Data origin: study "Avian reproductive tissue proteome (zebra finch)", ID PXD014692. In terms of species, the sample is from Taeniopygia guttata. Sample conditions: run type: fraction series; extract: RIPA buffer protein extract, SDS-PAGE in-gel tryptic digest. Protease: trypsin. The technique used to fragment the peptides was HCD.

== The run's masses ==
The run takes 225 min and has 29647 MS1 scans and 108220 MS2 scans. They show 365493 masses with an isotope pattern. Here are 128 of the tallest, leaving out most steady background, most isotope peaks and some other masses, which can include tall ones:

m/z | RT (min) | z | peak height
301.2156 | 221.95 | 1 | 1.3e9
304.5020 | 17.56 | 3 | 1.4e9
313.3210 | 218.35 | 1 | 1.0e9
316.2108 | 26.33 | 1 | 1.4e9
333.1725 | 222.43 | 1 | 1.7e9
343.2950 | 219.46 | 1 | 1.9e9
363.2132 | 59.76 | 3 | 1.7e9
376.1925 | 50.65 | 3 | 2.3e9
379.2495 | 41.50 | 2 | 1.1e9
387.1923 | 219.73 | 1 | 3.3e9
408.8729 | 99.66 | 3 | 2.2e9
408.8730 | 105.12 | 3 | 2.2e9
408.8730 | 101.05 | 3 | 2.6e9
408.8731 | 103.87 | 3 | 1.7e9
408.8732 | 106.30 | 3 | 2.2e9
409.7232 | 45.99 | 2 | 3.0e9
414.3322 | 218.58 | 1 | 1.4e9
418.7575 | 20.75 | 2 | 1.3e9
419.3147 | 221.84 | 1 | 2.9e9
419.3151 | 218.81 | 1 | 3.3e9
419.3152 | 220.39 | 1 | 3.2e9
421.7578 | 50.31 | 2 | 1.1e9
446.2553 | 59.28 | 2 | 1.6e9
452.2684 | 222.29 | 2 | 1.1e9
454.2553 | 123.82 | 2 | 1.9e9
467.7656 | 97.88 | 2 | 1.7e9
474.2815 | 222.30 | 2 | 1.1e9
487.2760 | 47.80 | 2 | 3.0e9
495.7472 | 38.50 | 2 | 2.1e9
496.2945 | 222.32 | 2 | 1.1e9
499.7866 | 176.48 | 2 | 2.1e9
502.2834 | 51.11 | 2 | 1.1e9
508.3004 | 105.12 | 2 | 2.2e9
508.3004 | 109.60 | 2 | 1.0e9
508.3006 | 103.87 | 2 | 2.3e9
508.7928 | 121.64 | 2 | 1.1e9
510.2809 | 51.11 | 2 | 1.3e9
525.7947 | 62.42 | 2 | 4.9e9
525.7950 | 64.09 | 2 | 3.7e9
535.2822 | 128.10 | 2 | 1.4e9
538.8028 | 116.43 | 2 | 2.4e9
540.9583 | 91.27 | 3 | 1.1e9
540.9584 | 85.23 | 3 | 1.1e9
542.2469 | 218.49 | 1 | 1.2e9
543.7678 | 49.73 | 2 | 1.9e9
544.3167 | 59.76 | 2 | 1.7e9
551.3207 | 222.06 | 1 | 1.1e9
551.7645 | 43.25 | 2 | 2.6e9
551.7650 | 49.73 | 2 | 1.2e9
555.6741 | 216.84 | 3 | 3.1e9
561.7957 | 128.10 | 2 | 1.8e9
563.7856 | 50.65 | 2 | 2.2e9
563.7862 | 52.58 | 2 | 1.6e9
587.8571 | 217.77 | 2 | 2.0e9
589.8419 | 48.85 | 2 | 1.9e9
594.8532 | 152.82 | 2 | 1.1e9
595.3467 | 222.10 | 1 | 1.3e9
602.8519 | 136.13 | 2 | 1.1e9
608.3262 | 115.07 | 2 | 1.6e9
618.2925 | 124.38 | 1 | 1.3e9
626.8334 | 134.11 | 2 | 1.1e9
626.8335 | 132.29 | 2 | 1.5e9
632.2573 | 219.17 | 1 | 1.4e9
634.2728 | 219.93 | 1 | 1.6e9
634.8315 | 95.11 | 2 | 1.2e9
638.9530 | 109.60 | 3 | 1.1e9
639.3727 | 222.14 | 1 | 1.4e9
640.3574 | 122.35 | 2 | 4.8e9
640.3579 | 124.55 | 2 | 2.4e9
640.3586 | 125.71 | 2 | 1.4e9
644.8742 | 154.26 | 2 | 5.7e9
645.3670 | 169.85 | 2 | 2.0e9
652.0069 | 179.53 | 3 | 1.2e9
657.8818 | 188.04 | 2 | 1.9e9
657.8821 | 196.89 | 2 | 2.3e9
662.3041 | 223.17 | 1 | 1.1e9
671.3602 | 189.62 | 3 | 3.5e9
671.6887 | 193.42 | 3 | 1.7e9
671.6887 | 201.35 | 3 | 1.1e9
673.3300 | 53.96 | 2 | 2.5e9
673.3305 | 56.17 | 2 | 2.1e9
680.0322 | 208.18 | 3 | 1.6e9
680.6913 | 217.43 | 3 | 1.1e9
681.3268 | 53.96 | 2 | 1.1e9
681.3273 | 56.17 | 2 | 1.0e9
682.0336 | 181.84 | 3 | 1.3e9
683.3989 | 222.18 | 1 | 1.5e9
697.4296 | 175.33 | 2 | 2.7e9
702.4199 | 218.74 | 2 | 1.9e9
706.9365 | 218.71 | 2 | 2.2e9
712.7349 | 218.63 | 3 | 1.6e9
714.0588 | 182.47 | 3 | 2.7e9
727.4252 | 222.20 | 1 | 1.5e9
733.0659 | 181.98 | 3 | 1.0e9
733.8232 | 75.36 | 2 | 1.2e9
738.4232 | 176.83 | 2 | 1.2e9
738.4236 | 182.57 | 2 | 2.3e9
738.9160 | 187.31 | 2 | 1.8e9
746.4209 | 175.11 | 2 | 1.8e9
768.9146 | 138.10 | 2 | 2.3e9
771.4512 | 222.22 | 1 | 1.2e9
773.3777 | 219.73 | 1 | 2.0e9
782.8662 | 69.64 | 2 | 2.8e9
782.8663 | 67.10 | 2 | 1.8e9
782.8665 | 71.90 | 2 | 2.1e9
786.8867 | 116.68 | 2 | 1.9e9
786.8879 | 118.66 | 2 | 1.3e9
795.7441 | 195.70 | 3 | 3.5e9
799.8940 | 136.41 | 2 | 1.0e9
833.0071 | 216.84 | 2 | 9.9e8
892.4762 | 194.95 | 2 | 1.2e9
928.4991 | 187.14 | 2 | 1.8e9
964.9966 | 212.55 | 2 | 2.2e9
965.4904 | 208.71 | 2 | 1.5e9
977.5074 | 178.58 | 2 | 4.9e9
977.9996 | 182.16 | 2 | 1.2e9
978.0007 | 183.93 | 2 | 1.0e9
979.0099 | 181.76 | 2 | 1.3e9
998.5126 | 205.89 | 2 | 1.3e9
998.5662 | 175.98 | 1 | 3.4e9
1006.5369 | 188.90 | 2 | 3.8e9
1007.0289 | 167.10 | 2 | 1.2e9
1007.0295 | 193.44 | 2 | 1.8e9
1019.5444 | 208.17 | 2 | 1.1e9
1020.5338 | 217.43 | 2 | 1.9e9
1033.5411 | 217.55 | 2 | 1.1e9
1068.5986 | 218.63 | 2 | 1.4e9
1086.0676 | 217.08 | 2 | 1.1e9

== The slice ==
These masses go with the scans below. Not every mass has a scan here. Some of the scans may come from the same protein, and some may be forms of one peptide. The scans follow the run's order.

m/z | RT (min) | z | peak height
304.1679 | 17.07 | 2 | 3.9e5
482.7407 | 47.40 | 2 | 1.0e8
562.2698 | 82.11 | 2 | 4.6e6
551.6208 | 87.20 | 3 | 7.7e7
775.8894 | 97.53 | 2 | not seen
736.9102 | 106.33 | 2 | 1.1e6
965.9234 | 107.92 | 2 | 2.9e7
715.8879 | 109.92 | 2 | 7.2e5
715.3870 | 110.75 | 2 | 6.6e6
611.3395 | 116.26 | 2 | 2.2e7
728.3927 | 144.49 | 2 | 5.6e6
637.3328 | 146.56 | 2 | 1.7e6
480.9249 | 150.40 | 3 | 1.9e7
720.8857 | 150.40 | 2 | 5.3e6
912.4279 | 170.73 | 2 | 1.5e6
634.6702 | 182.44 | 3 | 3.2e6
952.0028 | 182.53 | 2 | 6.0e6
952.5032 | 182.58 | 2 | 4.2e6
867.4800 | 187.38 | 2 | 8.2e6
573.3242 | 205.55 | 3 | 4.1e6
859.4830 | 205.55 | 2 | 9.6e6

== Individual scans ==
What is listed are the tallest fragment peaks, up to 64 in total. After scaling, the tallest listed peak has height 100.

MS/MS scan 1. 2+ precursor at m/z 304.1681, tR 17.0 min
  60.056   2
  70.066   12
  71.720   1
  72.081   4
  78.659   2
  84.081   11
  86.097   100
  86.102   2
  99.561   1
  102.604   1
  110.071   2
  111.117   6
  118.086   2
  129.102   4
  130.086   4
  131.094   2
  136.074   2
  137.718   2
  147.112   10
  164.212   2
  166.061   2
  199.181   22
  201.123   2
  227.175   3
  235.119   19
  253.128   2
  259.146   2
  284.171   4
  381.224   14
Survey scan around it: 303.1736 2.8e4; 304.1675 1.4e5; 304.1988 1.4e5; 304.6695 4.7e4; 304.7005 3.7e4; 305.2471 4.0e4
Marked peaks: no assignments
Potential peptides: unknown

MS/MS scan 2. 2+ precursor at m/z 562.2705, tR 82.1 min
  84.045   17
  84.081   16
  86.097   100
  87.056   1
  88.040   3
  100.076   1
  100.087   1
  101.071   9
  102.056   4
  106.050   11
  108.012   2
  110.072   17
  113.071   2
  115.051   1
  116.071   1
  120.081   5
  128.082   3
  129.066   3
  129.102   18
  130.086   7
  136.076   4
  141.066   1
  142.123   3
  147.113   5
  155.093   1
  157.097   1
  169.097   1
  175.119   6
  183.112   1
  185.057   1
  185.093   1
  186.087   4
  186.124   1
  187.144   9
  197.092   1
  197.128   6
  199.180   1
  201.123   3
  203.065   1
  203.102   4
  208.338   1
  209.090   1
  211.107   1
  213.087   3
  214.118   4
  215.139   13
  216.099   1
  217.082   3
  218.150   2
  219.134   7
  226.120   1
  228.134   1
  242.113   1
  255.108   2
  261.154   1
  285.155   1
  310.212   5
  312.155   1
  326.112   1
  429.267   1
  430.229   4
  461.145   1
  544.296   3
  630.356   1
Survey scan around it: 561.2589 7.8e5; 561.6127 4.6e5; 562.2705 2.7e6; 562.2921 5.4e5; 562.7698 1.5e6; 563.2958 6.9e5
Marked peaks: no assignments
Potential peptides: no confident match

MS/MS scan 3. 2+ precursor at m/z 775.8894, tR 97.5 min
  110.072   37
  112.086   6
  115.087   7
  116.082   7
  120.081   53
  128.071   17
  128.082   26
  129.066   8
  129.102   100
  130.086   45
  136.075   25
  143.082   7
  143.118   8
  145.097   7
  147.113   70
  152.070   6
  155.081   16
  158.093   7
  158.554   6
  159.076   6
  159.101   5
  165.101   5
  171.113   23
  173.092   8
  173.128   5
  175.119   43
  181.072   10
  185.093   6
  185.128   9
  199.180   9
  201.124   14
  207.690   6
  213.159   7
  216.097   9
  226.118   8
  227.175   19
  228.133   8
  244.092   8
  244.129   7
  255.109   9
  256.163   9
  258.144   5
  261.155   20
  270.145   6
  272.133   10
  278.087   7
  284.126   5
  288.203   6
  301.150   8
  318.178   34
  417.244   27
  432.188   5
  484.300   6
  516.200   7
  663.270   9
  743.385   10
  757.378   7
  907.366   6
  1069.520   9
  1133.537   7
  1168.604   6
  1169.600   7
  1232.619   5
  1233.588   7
Marked peaks:
112.09  imm(R-NH3)
120.08  imm(F)
129.10  y1-H2O
130.09  y1-NH3
147.11  y1
244.13  y2-NH3
255.11  b2-NH3
261.16  y2
272.13  b2
301.15  y3-NH3
318.18  y3
417.24  y4
516.20  b4
663.27  b5
743.39  prec-CH4SO++
907.37  b7
1133.54  b9
1168.60  b10-CH4SO
1169.60  b10-CH4SO isotope
1232.62  b10
Potential peptides:
1. DRDEFPM[Oxidation]ILVGNK at M+1: 98%
Source protein: RAS related 2 (RRAS2, H0ZDL9)

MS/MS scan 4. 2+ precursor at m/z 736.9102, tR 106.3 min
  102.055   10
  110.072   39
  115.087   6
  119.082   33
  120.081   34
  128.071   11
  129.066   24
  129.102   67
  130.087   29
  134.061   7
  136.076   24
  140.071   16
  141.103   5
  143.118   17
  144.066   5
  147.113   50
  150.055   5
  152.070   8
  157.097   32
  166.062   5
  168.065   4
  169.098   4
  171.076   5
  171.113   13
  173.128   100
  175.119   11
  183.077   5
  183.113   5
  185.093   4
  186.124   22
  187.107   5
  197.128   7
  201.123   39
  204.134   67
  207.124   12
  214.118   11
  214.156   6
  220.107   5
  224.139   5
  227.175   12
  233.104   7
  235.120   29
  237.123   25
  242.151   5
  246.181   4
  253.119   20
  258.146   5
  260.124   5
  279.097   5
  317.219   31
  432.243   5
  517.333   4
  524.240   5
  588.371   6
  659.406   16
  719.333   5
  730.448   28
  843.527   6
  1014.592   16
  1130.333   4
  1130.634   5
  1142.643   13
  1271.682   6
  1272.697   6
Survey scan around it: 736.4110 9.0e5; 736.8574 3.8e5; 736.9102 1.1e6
Marked peaks: no assignments
Potential peptides: none found
Part of the spectrum fits: TVEGAGNIAAATGLVK [z=2] - y1 147.11, b2 201.12, y2 246.18, y5 517.33, y6 588.37, y7 659.41, y8 730.45, y9 843.53, y11 1014.59

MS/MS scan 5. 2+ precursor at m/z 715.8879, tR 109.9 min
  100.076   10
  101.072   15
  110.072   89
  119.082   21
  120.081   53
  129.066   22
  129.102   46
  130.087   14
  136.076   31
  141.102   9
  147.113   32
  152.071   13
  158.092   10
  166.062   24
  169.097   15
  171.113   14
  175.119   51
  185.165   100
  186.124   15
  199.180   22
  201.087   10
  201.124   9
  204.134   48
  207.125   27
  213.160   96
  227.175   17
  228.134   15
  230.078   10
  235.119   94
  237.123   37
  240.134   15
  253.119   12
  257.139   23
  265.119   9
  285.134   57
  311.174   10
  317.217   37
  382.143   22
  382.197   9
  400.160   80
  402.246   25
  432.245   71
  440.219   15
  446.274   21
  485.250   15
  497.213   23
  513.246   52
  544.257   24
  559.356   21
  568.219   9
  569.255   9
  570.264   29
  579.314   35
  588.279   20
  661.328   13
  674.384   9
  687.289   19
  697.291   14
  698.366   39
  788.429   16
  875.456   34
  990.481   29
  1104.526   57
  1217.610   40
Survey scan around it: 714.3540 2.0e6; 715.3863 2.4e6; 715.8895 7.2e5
Marked peaks:
158.09  y1-NH3
175.12  y1
185.17  a2
213.16  b2
446.27  y4
544.26  y10-NH3++
559.36  y5
674.38  y6
788.43  y7
875.46  y8
990.48  y9
1104.53  y10
1217.61  y11
Potential peptides:
1. VLLNDSNDLSALR at M+1: 99%
Source protein: Sperm acrosome associated 9 (SPACA9, A0A674GN57)

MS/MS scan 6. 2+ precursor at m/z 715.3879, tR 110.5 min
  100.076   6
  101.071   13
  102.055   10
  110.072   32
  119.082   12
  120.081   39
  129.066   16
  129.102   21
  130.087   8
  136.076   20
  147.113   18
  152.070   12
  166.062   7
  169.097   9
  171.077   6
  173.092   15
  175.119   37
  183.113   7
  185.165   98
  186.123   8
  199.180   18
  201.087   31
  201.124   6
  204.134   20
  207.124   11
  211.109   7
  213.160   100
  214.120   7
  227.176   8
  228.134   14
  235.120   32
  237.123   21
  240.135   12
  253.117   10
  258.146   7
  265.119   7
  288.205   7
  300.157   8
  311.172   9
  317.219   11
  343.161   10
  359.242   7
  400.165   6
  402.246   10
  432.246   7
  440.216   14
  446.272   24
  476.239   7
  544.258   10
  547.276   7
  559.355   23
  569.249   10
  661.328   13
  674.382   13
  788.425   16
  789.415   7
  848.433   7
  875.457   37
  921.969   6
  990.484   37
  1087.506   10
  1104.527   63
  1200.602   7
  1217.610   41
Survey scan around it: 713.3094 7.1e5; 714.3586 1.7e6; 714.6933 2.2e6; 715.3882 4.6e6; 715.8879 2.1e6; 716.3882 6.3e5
Marked peaks:
175.12  y1
183.11  int LS-H2O
185.17  a2
199.18  int LL-CO
201.12  int LS
213.16  b2
227.18  int LL
228.13  int LN
288.21  y2
343.16  int LND
359.24  y3
446.27  y4
544.26  y10-NH3++
559.36  y5
674.38  y6
788.43  y7
875.46  y8
990.48  y9
1087.51  y10-NH3
1104.53  y10
1217.61  y11
Potential peptides:
1. VLLNDSNDLSALR: 99%
Source protein: Sperm acrosome associated 9 (SPACA9, A0A674GN57)

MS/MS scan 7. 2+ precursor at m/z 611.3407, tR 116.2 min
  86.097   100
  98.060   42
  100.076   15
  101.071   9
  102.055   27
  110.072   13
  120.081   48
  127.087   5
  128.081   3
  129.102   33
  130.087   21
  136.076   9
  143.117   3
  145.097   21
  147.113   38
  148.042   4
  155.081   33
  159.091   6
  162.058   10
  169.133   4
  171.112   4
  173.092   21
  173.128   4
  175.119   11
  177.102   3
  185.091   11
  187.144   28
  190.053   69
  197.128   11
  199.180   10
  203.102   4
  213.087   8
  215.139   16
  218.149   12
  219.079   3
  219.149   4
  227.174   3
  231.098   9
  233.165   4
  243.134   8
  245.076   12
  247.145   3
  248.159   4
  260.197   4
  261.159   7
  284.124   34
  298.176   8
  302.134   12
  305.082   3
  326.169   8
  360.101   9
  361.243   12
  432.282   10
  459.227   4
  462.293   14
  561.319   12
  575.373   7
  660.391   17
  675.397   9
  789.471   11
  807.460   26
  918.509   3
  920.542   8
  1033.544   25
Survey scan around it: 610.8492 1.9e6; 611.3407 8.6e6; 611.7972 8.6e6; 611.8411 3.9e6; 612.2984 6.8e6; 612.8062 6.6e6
Marked peaks:
86.10  imm(L/I)
102.06  imm(E)
120.08  imm(F)
129.10  y1-H2O
130.09  y1-NH3
145.10  a2
147.11  y1
155.08  b2-H2O
173.09  b2
187.14  int TI-CO
197.13  int TI-H2O
203.10  int TE-CO
213.09  int TE-H2O
215.14  int TI
218.15  y2
219.15  int FV-CO
231.10  int TE
233.17  int LF-CO
243.13  int EL
247.15  int FV
261.16  int LF
284.12  b3-H2O
302.13  b3
432.28  y4
561.32  y5
660.39  y6
807.46  y7
920.54  y8
Potential peptides:
1. ATELFVETIAK: 99%
Source protein: DNA polymerase epsilon subunit 4 (H0YPA7)

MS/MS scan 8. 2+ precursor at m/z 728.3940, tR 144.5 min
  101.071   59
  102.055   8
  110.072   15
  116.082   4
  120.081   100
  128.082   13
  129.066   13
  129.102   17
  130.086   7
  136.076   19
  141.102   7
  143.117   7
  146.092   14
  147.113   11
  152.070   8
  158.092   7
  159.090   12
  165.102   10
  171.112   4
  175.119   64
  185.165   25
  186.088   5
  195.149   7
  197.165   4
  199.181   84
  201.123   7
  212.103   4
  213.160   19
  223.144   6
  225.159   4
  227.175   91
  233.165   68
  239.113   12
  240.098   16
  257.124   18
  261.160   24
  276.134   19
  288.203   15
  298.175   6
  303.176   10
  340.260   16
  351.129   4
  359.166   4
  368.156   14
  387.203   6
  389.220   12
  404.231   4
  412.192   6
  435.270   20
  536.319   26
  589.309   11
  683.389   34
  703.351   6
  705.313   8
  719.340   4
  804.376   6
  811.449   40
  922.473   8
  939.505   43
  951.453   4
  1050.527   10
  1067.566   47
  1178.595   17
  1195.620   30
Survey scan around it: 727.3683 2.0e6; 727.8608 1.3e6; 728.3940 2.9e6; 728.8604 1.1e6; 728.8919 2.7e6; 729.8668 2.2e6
Marked peaks:
101.07  imm(Q)
120.08  imm(F)
158.09  y1-NH3
175.12  y1
233.17  a2
257.12  int QQ
261.16  b2
276.13  int FQ
288.20  y2
389.22  b3
435.27  y3
536.32  y4
589.31  y9-H2O++
683.39  y5
811.45  y6
922.47  y7-NH3
939.51  y7
1050.53  y8-NH3
1067.57  y8
1178.60  y9-NH3
1195.62  y9
Potential peptides:
1. LFQQQQFTFIR: 99%
Source protein: Sperm acrosome associated 9 (SPACA9, A0A674GN57)

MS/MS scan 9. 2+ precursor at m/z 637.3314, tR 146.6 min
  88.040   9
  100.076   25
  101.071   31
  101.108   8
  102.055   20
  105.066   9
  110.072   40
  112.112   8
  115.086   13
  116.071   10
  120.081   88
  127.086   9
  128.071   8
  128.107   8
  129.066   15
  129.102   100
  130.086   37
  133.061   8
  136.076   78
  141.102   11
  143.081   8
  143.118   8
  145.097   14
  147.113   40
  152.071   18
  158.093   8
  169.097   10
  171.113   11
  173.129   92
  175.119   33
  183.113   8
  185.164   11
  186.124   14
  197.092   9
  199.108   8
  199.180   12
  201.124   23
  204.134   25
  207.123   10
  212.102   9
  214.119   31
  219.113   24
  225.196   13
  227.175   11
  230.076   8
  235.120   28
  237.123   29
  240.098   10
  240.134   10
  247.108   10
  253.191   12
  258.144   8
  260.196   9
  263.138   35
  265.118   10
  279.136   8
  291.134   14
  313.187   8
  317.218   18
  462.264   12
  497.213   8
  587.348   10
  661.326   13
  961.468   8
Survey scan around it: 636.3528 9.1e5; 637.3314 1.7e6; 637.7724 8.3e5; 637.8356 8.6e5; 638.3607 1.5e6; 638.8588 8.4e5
Marked peaks:
102.06  imm(E)
158.09  y1-NH3
175.12  y1
186.12  a2
197.09  b2-NH3
214.12  b2
587.35  y5
Potential peptides:
1. VNMNEVVEALR: 90%
Source protein: Sperm acrosome associated 9 (SPACA9, A0A674GN57)

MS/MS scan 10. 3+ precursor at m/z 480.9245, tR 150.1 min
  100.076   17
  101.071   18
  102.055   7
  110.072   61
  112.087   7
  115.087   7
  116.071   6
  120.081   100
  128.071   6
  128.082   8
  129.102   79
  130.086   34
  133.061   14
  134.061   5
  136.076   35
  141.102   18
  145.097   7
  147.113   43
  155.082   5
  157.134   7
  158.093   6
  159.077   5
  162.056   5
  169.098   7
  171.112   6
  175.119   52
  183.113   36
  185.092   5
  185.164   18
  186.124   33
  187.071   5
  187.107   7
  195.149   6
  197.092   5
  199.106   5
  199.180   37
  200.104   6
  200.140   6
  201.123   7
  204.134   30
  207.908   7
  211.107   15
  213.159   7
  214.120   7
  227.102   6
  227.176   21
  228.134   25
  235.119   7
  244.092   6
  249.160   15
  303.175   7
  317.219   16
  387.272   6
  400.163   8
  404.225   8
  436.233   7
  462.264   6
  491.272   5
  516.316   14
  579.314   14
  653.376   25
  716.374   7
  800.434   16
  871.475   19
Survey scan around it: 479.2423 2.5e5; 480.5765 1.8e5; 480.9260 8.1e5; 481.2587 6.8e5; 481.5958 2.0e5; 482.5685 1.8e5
Marked peaks:
101.07  imm(Q)
102.06  imm(E)
110.07  imm(H)
112.09  imm(R-NH3)
120.08  imm(F)
158.09  y1-NH3
175.12  y1
200.14  a2
211.11  b2-NH3
228.13  b2
387.27  y3
491.27  y8-H2O++
516.32  y4
653.38  y5
800.43  y6
871.48  y7
Potential peptides:
1. LNVDQAFHELVR: 99%
Source protein: RAS related 2 (RRAS2, H0ZDL9)

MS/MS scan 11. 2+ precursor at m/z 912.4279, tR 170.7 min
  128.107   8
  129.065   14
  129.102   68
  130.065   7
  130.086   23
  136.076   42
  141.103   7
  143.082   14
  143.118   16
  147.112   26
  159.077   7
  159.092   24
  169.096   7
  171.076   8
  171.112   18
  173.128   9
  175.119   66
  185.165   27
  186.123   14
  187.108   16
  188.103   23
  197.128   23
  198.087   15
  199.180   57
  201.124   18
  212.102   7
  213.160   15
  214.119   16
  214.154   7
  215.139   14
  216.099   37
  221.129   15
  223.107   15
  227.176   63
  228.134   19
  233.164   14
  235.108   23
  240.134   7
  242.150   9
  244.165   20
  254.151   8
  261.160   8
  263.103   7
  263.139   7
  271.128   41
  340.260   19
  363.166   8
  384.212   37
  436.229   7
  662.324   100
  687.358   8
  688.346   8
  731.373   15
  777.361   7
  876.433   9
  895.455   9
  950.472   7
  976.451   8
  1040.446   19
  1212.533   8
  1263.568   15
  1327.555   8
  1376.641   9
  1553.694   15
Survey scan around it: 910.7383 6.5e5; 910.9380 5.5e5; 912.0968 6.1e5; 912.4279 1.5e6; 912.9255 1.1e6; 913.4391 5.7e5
Marked peaks:
128.11  a1
175.12  y1
271.13  b2
384.21  b3
662.32  y6-CH4SO
777.36  y14++
976.45  y9-CH4SO
1040.45  y9
1212.53  y11
1327.56  y12
1376.64  y13-CH4SO
Potential peptides:
1. [Acetyl]-LDILDTAGQEEFGAM[Oxidation]R: 40%
Source protein: RAS related 2 (RRAS2, H0ZDL9), if the peptide is right

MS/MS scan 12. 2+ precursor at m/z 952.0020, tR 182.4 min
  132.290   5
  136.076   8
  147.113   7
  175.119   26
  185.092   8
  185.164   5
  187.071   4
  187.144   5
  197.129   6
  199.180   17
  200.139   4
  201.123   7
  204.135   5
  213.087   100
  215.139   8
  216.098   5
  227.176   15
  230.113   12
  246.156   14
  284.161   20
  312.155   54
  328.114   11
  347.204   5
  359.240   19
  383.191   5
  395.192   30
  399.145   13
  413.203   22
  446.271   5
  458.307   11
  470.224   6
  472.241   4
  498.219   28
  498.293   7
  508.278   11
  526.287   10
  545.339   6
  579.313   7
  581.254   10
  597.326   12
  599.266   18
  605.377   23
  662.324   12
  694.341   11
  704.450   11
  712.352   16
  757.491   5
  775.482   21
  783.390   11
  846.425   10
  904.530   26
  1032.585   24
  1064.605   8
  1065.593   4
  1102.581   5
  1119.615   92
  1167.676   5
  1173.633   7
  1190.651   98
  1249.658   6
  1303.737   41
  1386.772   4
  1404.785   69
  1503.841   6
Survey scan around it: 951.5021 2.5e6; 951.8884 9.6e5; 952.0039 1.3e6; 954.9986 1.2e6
Marked peaks:
175.12  y1
185.09  int DP-CO
187.07  b2
187.14  int TL-CO
197.13  int TL-H2O
201.12  int VT
213.09  int DP
215.14  int TL
216.10  int SQ
246.16  y2
312.16  int PDV
328.11  int DPD
359.24  y3
413.20  int PDVT
458.31  y4
470.22  a5
498.22  b5
508.28  y9-NH3++
526.29  int PDVTL
581.25  b6-H2O
597.33  int PDVTLA
599.27  b6
605.38  y5
694.34  b7-H2O
704.45  y6
712.35  b7
775.48  y7
783.39  b8
904.53  y8
1032.59  y9
1102.58  y10-NH3
1119.62  y10
1173.63  y11-NH3
1190.65  y11
1303.74  y12
1386.77  y13-H2O
1404.79  y13
1503.84  y14
Potential peptides:
1. ADPDVTLASQEAVFVLAR at M+1: 99%
Source protein: DNA polymerase epsilon subunit 4 (H0YPA7)

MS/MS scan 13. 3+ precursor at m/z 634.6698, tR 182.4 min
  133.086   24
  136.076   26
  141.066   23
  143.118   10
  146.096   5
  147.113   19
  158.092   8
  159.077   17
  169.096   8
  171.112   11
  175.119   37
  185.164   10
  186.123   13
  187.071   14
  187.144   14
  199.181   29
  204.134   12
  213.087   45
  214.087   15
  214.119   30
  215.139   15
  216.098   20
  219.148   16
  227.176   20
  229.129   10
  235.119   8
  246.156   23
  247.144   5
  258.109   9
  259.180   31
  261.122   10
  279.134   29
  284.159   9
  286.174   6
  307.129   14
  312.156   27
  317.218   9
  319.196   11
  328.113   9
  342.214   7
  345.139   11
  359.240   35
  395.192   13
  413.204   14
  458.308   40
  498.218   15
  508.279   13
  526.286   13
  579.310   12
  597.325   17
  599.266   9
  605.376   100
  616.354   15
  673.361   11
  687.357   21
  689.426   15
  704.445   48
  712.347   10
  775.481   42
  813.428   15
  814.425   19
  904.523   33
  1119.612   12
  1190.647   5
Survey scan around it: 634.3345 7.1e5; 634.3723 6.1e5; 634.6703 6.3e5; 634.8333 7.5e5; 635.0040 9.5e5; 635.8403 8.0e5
Marked peaks:
158.09  y1-NH3
159.08  a2
175.12  y1
187.07  b2
229.13  y2-NH3
246.16  y2
286.17  int TLA
312.16  int PDV
328.11  int DPD
342.21  y3-NH3
345.14  int SQE
359.24  y3
413.20  int PDVT
458.31  y4
498.22  b5
508.28  y9-NH3++
526.29  int PDVTL
597.33  int PDVTLA
599.27  b6
605.38  y5
704.45  y6
712.35  b7
775.48  y7
904.52  y8
1119.61  y10
1190.65  y11
Potential peptides:
1. ADPDVTLASQEAVFVLAR: 99%
Source protein: DNA polymerase epsilon subunit 4 (H0YPA7)

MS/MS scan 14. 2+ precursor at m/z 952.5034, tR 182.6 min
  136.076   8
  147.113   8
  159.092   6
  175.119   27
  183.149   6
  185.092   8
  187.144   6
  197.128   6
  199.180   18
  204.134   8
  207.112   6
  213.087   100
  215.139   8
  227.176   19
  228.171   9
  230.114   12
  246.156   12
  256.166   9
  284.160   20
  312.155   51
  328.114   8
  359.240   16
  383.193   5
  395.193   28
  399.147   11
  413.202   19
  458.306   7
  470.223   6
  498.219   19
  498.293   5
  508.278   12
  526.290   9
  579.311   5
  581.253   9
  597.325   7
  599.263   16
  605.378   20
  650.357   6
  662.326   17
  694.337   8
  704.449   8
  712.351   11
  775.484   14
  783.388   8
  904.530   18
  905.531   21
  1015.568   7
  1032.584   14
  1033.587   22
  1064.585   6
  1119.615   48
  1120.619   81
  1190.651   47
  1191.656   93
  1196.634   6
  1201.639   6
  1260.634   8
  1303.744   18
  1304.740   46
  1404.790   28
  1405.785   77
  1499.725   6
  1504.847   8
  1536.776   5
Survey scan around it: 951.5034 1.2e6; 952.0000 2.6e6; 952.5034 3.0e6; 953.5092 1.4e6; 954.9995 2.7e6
Marked peaks:
175.12  y1
246.16  y2
312.16  int PDV
328.11  int DPD
359.24  y3
399.15  b4
413.20  int PDVT
458.31  y4
470.22  a5
498.22  b5
508.28  y9-NH3++
526.29  int PDVTL
581.25  b6-H2O
597.33  int PDVTLA
599.26  b6
605.38  y5
694.34  b7-H2O
704.45  y6
712.35  b7
775.48  y7
783.39  b8
904.53  y8
905.53  y8 isotope
1032.58  y9
1033.59  y9 isotope
1119.62  y10
1120.62  y10 isotope
1190.65  y11
1191.66  y11 isotope
1303.74  y12
1304.74  y12 isotope
1404.79  y13
1405.79  y13 isotope
Potential peptides:
1. ADPDVTLASQEAVFVLAR at M+2: 99%
Source protein: DNA polymerase epsilon subunit 4 (H0YPA7)

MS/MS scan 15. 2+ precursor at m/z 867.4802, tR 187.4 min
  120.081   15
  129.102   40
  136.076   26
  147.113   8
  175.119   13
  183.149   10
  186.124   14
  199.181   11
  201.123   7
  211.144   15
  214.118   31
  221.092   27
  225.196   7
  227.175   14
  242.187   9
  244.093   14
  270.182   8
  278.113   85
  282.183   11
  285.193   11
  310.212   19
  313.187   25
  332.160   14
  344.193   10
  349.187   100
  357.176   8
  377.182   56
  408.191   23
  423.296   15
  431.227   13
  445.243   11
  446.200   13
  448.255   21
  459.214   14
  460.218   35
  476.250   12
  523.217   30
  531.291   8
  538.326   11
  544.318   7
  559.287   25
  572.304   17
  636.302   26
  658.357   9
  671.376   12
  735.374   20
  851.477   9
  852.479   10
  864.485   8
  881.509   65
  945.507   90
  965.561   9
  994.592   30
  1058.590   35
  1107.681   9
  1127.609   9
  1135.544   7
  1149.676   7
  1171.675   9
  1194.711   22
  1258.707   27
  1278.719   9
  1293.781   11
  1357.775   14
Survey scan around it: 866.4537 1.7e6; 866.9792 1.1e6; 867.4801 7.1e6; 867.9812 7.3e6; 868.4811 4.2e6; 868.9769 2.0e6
Marked peaks:
129.10  y1-H2O
136.08  imm(Y)
147.11  y1
214.12  int GGV
221.09  b2
278.11  b3
310.21  int PIV
313.19  int GGVV
344.19  y3-CH4SO
349.19  a4
377.18  b4
408.19  y3
423.30  int LPIV
448.26  a5
476.25  b5
523.22  y4
538.33  int PIVID
572.30  y5-CH4SO
636.30  y5
658.36  b7-H2O
671.38  y6-CH4SO
735.37  y6
881.51  y8-CH4SO
945.51  y8
994.59  y9-CH4SO
1058.59  y9
1107.68  y10-CH4SO
1171.68  y10
1194.71  y11-CH4SO
1258.71  y11
1293.78  y12-CH4SO
1357.78  y12
Potential peptides:
1. YGGVVSILPIVIDNM[Oxidation]K: 99%
Source protein: Sperm acrosome associated 9 (SPACA9, A0A674GN57)

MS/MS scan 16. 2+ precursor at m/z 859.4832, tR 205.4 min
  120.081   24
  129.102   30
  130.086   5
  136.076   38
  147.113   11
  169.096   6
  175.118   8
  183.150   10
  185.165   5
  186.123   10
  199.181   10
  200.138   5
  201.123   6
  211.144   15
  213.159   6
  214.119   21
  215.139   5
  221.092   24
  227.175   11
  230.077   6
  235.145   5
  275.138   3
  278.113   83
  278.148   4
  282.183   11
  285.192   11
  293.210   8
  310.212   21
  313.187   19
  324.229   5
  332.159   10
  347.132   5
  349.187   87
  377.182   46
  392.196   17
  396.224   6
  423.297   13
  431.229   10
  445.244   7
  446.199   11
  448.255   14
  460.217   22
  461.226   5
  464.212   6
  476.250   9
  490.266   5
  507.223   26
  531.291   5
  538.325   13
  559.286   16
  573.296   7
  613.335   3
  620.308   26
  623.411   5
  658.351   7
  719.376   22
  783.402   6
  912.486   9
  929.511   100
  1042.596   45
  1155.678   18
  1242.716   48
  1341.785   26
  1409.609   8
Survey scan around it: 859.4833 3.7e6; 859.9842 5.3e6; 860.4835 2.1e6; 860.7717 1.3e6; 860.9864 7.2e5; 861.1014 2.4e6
Compared with scan 15, this peptide measures about 15.99 Da lighter. Recurring here: that scan's b2, b3, b4, b5 and y1. Shifted by that mass: that scan's y3 to 392.20, y4 to 507.22, y5 to 620.31, y6 to 719.38, y8 to 929.51.
Marked peaks:
129.10  y1-H2O
130.09  y1-NH3
136.08  imm(Y)
147.11  y1
183.15  int LP-CO
185.17  int IV-CO
199.18  int IL-CO
201.12  int SI
211.14  int LP
213.16  int IV
214.12  int GGV
221.09  b2
227.18  int IL
230.08  int DN
278.11  b3
310.21  int PIV
313.19  int GGVV
324.23  int ILP
349.19  a4
377.18  b4
392.20  y3
423.30  int LPIV
448.26  a5
476.25  b5
507.22  y4
538.33  int PIVID
620.31  y5
658.35  b7-H2O
719.38  y6
912.49  y8-NH3
929.51  y8
1042.60  y9
1155.68  y10
1242.72  y11
1341.79  y12
Potential peptides:
1. YGGVVSILPIVIDNMK: 99%
Source protein: Sperm acrosome associated 9 (SPACA9, A0A674GN57)

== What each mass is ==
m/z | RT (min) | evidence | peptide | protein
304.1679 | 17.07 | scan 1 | unknown | -
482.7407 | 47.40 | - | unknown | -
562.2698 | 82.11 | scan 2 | unknown | -
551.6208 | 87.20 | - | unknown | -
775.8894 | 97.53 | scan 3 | DRDEFPM[Oxidation]ILVGNK at M+1 | RRAS2
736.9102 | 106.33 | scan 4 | unknown | -
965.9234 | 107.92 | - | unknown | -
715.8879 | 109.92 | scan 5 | VLLNDSNDLSALR at M+1 | SPACA9
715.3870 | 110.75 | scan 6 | VLLNDSNDLSALR | SPACA9
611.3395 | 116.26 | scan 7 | ATELFVETIAK | DNA polymerase epsilon subunit 4 (H0YPA7)
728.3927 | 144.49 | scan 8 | LFQQQQFTFIR | SPACA9
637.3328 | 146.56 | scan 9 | VNMNEVVEALR | SPACA9
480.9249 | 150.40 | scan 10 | LNVDQAFHELVR | RRAS2
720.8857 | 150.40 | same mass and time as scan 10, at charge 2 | LNVDQAFHELVR | RRAS2
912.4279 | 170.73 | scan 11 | [Acetyl]-LDILDTAGQEEFGAM[Oxidation]R (only a guess) | RRAS2, if the peptide is right
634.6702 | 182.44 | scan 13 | ADPDVTLASQEAVFVLAR | DNA polymerase epsilon subunit 4 (H0YPA7)
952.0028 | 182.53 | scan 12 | ADPDVTLASQEAVFVLAR at M+1 | DNA polymerase epsilon subunit 4 (H0YPA7)
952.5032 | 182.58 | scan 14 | ADPDVTLASQEAVFVLAR at M+2 | DNA polymerase epsilon subunit 4 (H0YPA7)
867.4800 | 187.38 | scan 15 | YGGVVSILPIVIDNM[Oxidation]K | SPACA9
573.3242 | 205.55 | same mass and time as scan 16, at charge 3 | YGGVVSILPIVIDNMK | SPACA9
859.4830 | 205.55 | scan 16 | YGGVVSILPIVIDNMK | SPACA9

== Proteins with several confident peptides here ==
- Scans 3 and 10: 2 peptides of RAS related 2 (RRAS2, H0ZDL9). These scans cover residues 115-127 and 161-172 of its 203 residues. Scan 11 may belong here too.
- Scans 5, 6, 8, 9, 15 and 16: 4 peptides of Sperm acrosome associated 9 (SPACA9, A0A674GN57). These scans cover residues 2-12, 20-30, 105-117 and 137-152 of its 231 residues.
- Scans 7, 12, 13 and 14: 2 peptides of DNA polymerase epsilon subunit 4 (H0YPA7). These scans cover residues 57-85 of its 220 residues.